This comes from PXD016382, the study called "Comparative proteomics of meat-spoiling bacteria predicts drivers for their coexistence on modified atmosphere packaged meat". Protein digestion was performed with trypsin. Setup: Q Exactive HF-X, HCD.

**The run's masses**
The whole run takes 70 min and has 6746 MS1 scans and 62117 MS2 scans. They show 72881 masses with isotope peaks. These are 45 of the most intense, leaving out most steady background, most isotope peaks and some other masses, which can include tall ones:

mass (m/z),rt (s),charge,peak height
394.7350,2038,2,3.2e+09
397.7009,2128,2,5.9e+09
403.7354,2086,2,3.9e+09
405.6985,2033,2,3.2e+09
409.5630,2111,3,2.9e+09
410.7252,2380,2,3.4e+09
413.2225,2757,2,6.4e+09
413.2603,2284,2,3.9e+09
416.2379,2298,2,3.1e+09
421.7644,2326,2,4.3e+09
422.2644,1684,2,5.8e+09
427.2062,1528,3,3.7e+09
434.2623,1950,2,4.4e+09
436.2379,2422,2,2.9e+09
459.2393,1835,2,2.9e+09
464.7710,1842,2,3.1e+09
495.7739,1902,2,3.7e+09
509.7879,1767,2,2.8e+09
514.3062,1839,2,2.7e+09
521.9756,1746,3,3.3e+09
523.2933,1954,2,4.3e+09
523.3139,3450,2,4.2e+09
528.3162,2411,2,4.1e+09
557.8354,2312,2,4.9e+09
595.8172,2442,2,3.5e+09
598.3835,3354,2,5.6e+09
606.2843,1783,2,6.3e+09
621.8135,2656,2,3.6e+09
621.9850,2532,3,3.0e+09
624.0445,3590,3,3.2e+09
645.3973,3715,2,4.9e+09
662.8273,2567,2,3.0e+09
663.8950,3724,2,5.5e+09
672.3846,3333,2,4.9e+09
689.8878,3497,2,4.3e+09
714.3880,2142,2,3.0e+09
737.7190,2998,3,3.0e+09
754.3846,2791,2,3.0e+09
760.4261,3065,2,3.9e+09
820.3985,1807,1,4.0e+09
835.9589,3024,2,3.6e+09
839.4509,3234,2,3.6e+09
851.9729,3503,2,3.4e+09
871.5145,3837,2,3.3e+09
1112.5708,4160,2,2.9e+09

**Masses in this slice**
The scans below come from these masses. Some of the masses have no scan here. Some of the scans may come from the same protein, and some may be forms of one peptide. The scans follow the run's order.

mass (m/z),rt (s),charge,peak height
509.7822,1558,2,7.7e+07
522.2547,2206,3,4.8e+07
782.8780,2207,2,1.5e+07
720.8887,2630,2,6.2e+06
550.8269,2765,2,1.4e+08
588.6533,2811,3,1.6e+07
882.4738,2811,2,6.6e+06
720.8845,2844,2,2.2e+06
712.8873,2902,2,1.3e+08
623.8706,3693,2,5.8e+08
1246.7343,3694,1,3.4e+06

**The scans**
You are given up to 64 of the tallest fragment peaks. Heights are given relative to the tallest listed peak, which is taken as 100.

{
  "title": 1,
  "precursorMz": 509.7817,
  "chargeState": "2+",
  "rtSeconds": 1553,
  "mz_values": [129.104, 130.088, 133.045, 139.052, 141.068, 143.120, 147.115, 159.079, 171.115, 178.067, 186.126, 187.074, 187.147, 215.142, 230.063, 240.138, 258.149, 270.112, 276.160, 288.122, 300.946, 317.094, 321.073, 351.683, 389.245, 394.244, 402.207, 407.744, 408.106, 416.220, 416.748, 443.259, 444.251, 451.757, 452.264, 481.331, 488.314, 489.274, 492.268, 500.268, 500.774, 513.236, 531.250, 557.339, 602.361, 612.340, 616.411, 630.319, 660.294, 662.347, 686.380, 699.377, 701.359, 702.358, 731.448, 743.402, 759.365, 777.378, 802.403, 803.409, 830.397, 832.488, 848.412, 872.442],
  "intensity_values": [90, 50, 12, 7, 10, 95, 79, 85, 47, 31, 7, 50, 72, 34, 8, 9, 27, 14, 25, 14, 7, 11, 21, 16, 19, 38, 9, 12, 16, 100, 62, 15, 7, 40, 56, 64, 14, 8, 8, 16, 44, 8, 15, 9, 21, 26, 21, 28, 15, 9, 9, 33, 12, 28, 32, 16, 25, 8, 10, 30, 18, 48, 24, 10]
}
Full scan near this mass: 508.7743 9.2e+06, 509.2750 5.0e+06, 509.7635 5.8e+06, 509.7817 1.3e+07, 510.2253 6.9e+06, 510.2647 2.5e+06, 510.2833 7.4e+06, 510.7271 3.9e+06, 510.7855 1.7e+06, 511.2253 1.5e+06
Possible peptides:
* DATDKVIEK, 99%
Protein: ABM domain-containing protein (CKN69_03030, A0A2R8A4G2)
Fragment assignments: ATDK internal 416.220 | y1-H2O 129.104 | a2 159.079 | y1 147.115 | y7^2 416.748 | y8^2 452.264 | b2 187.074 | y1-NH3 130.088 | y7 832.488 | precursor-H2O^2 500.774 | b6 630.319 | y2-H2O 258.149 | y2 276.160 | y5 616.411 | y3 389.245 | b7 743.402 | b5 531.250 | y8-H2O^2 443.259 | b3-H2O 270.112 | y4 488.314 | b3 288.122 | y7-H2O^2 407.744 | b8 872.442 | b5-H2O 513.236 | TDKV internal 444.251
Further peaks fit a co-eluting peptide: AVADSKEEVA (2+, m/z 509.76): b2 171.115 | y6 662.347 | b7 701.359 | y7 777.378 | b8 830.397 | y8 848.412

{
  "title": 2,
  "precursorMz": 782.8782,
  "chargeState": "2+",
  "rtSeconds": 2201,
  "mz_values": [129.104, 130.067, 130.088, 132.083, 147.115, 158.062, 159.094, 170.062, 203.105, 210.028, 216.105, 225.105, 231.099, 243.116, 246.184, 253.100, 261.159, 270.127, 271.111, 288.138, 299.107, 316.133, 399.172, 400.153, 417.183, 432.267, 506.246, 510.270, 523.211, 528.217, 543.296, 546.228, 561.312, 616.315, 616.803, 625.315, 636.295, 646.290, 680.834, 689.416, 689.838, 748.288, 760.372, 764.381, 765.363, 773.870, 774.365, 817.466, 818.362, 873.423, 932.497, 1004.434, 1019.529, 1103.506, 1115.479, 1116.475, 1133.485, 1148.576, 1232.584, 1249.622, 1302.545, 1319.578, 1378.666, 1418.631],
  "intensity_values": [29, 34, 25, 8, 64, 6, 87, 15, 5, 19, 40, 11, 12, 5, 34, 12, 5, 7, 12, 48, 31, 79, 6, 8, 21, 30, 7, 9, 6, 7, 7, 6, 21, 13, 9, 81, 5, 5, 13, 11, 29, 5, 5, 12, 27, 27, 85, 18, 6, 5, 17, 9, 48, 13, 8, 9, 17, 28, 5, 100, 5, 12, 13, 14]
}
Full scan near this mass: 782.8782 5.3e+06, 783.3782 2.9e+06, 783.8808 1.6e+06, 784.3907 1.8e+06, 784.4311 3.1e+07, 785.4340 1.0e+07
Possible peptides:
* WETESDQKEWVK, 99%
Protein: ABM domain-containing protein (CKN69_03030, A0A2R8A4G2)
Fragment assignments: y10 1249.622 | imm. W 159.094 | precursor-NH3^2 774.365 | y10^2 625.315 | b2 316.133 | y1 147.115 | a2 288.138 | y8 1019.529 | y2 246.184 | y3 432.267 | y1-H2O 129.104 | y11^2 689.838 | y9 1148.576 | precursor-H2O^2 773.870 | y1-NH3 130.088 | b3 417.183 | y4 561.312 | y6 817.466 | b9 1133.485 | y7 932.497 | b11 1418.631 | y11-H2O^2 680.834 | y11 1378.666 | y10-H2O^2 616.315 | b10 1319.578 | ET internal 231.099 | y8^2 510.270 | y10-NH3^2 616.803 | b9-H2O isotope 1116.475 | b9-H2O 1115.479 | y4-H2O 543.296 | b4-H2O 528.217 | b3-H2O 399.172 | b4 546.228 | ET-CO internal 203.105 | b6 748.288 | b10-NH3 1302.545

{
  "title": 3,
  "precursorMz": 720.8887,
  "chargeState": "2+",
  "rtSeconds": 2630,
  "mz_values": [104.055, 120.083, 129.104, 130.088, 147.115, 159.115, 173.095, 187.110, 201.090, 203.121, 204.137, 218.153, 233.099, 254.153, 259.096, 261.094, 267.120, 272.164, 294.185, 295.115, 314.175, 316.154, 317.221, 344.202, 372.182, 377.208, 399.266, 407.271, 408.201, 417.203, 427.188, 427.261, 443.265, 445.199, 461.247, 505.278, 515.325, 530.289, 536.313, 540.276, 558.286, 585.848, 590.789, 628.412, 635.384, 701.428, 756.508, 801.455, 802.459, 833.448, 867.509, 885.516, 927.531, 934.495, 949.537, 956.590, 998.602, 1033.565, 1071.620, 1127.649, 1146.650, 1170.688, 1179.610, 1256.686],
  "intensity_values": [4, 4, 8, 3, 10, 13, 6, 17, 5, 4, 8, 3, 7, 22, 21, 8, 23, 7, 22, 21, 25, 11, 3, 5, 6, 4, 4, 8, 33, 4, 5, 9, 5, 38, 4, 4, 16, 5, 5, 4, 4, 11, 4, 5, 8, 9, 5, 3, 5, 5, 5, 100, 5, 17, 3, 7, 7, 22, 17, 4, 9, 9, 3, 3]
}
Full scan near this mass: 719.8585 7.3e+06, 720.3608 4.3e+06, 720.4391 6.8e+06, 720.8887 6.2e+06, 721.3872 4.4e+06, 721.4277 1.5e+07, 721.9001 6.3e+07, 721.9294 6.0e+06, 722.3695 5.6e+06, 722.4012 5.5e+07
Possible peptides:
* M[+15.9949]FIVTNTIQTEK, 90%
Protein: ABM domain-containing protein (CKN69_03030, A0A2R8A4G2)
Fragment assignments: b3 408.201 | a2 267.120 | y9 1033.565 | b2 295.115 | y8 934.495 | y1 147.115 | y10 1146.650 | y1-H2O 129.104 | y7 833.448 | b3-CH4SO 344.202 | imm. F 120.083 | imm. M 104.055 | y3 377.208 | y1-NH3 130.088

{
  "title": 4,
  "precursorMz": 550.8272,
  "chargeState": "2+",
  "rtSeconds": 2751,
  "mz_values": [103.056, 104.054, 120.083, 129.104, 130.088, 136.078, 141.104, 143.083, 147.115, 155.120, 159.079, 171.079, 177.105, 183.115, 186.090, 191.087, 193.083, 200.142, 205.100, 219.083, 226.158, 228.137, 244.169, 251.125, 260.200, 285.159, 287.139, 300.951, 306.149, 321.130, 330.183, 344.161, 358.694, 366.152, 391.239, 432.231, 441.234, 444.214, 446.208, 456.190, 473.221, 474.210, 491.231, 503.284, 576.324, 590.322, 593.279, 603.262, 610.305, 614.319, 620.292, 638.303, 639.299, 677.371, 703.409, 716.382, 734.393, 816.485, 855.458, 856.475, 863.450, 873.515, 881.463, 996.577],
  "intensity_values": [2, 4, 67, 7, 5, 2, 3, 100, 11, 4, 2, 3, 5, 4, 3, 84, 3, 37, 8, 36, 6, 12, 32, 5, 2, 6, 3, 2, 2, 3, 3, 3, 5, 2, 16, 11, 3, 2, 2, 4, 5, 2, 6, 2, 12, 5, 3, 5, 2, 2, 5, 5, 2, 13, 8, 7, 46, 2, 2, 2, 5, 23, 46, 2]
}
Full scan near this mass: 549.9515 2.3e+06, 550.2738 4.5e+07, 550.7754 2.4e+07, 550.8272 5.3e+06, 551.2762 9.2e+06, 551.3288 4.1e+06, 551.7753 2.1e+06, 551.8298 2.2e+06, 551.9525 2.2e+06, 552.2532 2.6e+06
Possible peptides:
* NIGIISNEIK, 99%
Protein: ABM domain-containing protein (CKN69_03030, A0A2R8A4G2)
Fragment assignments: a2 200.142 | y8 873.515 | b2 228.137 | y1 147.115 | y6 703.409 | y1-H2O 129.104 | b3 285.159 | y5 590.322 | y1-NH3 130.088 | y4 503.284 | y2 260.200 | y7 816.485
Further peaks fit a co-eluting peptide: SMFGTGQFPK (2+, m/z 550.27): b2 219.083 | y2 244.169 | b3 366.152 | y3 391.239 | y5 576.324 | y6 677.371 | y7 734.393 | y8 881.463

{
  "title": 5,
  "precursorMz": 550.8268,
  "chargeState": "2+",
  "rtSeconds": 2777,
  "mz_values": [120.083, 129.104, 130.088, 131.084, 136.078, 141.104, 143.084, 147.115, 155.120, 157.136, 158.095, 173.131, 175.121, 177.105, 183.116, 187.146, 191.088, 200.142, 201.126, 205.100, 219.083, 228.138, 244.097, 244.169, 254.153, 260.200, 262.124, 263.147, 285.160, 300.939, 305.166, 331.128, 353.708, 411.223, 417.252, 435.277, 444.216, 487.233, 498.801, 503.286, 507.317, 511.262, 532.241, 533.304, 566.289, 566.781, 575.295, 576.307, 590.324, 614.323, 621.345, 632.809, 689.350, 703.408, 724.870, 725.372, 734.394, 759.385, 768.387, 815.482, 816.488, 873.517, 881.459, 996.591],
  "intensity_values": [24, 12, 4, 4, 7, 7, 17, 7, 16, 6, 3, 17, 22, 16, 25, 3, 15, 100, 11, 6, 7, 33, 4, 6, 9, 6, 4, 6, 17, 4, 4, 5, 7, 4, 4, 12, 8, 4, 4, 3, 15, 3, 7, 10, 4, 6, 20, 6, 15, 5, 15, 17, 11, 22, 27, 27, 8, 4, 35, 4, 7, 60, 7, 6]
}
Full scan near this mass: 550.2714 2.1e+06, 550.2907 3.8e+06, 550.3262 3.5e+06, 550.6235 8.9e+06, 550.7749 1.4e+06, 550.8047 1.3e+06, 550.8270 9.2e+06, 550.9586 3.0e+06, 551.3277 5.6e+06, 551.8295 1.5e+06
Same precursor as scan 4 and at about the same time. Shared peaks include scan 4's b3, y1, y2, y4, y5, y6, y7 and y8.
Possible peptides:
* NIGIISNEIK, 99%
Protein: ABM domain-containing protein (CKN69_03030, A0A2R8A4G2)
Fragment assignments: a2 200.142 | y8 873.517 | b2 228.138 | y6 703.408 | b3 285.160 | y5 590.324 | y1-H2O 129.104 | ISNE internal 444.216 | y1 147.115 | y7 816.488 | y2 260.200 | SNE internal 331.128 | y1-NH3 130.088 | y4 503.286

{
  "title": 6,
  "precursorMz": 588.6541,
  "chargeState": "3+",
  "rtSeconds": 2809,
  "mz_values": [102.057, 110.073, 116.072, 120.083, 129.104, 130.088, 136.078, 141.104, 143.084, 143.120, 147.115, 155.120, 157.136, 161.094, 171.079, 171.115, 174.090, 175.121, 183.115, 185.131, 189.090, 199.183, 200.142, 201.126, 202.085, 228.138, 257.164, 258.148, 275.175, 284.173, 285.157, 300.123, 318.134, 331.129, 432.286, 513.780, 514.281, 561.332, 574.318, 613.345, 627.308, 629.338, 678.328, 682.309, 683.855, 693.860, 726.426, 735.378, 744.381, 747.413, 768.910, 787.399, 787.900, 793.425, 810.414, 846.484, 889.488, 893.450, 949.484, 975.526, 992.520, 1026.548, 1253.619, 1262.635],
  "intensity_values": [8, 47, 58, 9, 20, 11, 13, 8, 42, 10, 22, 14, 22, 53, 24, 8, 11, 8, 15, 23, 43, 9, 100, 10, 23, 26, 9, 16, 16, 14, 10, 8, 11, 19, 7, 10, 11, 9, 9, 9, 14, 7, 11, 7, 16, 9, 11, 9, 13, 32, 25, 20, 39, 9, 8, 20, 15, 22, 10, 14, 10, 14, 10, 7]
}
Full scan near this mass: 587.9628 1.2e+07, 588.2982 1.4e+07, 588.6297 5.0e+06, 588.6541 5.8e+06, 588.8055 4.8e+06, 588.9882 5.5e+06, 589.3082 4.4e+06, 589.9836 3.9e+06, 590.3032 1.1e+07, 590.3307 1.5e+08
Against scan 4, the neutral mass is about 663.30 Da heavier. Recurring here: that scan's b2, b3 and y1. Shifted by that mass: that scan's y5 to 1253.619 (y10 here).
Possible peptides:
* NIGIISNEIKEYDQK, 99%
Protein: ABM domain-containing protein (CKN69_03030, A0A2R8A4G2)
Fragment assignments: a2 200.142 | b2 228.138 | y13^2 768.910 | y1 147.115 | y1-H2O 129.104 | y11^2 683.855 | y2 275.175 | y2-NH3 258.148 | y10^2 627.308 | imm. Y 136.078 | y1-NH3 130.088 | b3 285.157 | y10 1253.619 | a3 257.164 | imm. E 102.057 | y6 810.414 | y5 682.309
Further peaks fit a co-eluting peptide: NSEVWETLAK (2+, m/z 588.80): b2 202.085 | b3 331.129 | y4 432.286 | y5 561.332 | y6 747.413 | y7 846.484 | y8 975.526

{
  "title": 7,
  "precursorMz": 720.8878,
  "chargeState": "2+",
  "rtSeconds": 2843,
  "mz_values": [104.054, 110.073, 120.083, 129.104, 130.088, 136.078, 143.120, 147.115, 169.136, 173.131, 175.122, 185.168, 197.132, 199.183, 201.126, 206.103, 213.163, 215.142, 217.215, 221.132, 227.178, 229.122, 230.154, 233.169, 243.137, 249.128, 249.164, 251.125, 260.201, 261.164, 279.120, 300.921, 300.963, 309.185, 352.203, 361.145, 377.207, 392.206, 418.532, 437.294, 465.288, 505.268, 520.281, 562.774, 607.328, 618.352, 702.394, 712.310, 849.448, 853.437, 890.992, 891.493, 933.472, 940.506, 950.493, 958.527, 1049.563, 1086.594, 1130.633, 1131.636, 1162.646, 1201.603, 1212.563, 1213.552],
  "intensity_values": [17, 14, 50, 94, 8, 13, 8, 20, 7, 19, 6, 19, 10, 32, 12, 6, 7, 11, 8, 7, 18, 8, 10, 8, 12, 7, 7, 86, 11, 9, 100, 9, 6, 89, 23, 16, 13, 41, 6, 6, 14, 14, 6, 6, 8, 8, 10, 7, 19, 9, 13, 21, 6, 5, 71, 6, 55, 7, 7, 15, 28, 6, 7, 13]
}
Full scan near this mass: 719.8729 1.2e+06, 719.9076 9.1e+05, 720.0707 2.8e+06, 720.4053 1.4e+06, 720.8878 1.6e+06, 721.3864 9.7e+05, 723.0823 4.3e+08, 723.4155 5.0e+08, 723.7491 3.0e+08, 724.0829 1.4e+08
Possible peptides:
* M[+15.9949]FIVTNTIQTEK, 90%
Protein: ABM domain-containing protein (CKN69_03030, A0A2R8A4G2)
Fragment assignments: imm. F 120.083 | y1 147.115 | imm. M 104.054 | y4 505.268 | y3 377.207 | y1-NH3 130.088 | y5 618.352

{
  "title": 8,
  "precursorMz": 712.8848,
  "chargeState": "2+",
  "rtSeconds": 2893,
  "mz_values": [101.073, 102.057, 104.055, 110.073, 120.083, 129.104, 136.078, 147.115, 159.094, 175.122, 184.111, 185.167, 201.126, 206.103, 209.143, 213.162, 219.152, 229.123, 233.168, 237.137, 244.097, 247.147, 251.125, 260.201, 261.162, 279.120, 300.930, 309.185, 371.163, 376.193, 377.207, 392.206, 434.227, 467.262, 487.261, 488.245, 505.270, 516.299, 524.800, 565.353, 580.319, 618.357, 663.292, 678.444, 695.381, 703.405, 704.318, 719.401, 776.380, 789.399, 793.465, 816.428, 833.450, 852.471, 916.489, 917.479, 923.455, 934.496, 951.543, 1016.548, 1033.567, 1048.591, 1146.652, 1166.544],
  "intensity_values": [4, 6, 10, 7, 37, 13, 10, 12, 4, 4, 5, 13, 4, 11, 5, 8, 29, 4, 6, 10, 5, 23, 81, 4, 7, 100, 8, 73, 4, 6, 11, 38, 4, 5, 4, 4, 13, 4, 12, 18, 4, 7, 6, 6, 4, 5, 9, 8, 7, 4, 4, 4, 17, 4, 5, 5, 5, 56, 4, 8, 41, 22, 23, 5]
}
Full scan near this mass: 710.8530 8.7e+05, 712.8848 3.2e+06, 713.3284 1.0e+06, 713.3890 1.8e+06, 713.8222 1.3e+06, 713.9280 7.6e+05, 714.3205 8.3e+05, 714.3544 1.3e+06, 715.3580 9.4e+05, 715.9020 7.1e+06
Relative to scan 7, this peptide measures about 16.01 Da lighter. Recurring here: scan 7's y1, y3, y4 and y5.
Possible peptides:
* MFIVTNTIQTEK, 99%
Protein: ABM domain-containing protein (CKN69_03030, A0A2R8A4G2)
Fragment assignments: b2 279.120 | a2 251.125 | y8 934.496 | y9 1033.567 | b3 392.206 | imm. F 120.083 | y10 1146.652 | y7 833.450 | y1-H2O 129.104 | y4 505.270 | IV-CO internal 185.167 | y1 147.115 | y3 377.207 | imm. M 104.055 | y6 719.401 | y9-NH3 1016.548 | IV internal 213.162 | FI internal 261.162 | y5 618.357 | imm. E 102.057 | FI-CO internal 233.168 | y8-NH3 917.479 | y8-H2O 916.489 | VT internal 201.126 | y4-H2O 487.261 | imm. Q 101.073 | y4-NH3 488.245 | y7-NH3 816.428
Further peaks fit a co-eluting peptide: QMDQFLNDMQR (2+, m/z 713.33): y1 175.122 | y3 434.227 | y5 663.292 | y6 776.380 | y7 923.455 | y9 1166.544

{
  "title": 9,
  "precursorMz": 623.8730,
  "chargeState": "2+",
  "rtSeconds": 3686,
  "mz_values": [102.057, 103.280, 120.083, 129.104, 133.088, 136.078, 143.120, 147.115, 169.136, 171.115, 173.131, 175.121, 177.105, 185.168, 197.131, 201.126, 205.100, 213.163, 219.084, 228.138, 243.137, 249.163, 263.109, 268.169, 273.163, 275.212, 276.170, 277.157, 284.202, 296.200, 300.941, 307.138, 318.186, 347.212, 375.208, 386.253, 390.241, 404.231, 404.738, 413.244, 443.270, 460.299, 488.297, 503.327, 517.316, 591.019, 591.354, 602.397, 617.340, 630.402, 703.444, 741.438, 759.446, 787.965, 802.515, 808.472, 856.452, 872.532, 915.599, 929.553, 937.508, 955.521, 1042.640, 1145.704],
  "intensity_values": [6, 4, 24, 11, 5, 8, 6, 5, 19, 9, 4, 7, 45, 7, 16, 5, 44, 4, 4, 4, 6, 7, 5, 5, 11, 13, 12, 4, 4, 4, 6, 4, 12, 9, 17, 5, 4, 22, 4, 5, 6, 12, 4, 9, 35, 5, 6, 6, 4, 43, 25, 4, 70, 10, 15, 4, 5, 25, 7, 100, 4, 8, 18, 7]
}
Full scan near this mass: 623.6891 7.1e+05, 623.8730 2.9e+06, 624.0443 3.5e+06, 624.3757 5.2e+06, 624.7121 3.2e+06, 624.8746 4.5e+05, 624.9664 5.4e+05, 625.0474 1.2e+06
Possible peptides:
* GFLGLELLQTR, 99%
Protein: ABM domain-containing protein (CKN69_03030, A0A2R8A4G2)
Fragment assignments: y8 929.553 | y6 759.446 | a2 177.105 | b2 205.100 | y5 630.402 | y4 517.316 | y7 872.532 | imm. F 120.083 | y3 404.231 | y9 1042.640 | b4 375.208 | b3 318.186 | a5 460.299 | y2 276.170 | LG internal 171.115 | a4 347.212 | y1 175.121 | imm. E 102.057 | LE internal 243.137 | LG-CO internal 143.120 | LGLE internal 413.244 | b6 617.340 | LGL internal 284.202 | b5 488.297 | y6-H2O 741.438
Further peaks fit a co-eluting peptide: VPVATGSLTELVTVLDKK (3+, m/z 624.04): y1 147.115 | b2 197.131 | y2 275.212 | b3 296.200 | y3 390.241 | y4 503.327 | y5 602.397 | y6 703.444 | y7 802.515 | y8 915.599 | b10 955.521

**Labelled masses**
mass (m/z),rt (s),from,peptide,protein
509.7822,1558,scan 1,DATDKVIEK,ABM domain-containing protein (A0A2R8A4G2)
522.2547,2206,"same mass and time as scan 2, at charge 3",WETESDQKEWVK,ABM domain-containing protein (A0A2R8A4G2)
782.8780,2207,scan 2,WETESDQKEWVK,ABM domain-containing protein (A0A2R8A4G2)
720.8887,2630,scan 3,M[+15.9949]FIVTNTIQTEK,ABM domain-containing protein (A0A2R8A4G2)
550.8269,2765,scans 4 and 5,NIGIISNEIK,ABM domain-containing protein (A0A2R8A4G2)
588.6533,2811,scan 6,NIGIISNEIKEYDQK,ABM domain-containing protein (A0A2R8A4G2)
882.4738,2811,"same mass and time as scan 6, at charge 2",NIGIISNEIKEYDQK,ABM domain-containing protein (A0A2R8A4G2)
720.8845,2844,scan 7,M[+15.9949]FIVTNTIQTEK,ABM domain-containing protein (A0A2R8A4G2)
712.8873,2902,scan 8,MFIVTNTIQTEK,ABM domain-containing protein (A0A2R8A4G2)
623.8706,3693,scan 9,GFLGLELLQTR,ABM domain-containing protein (A0A2R8A4G2)
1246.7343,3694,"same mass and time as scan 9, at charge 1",GFLGLELLQTR,ABM domain-containing protein (A0A2R8A4G2)

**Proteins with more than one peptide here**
- Scans 1, 2, 3, 4, 5, 6, 7, 8 and 9: 6 peptides of ABM domain-containing protein (CKN69_03030, A0A2R8A4G2). These scans cover residues 1-21, 35-45, 59-70 and 91-105 of its 108 residues.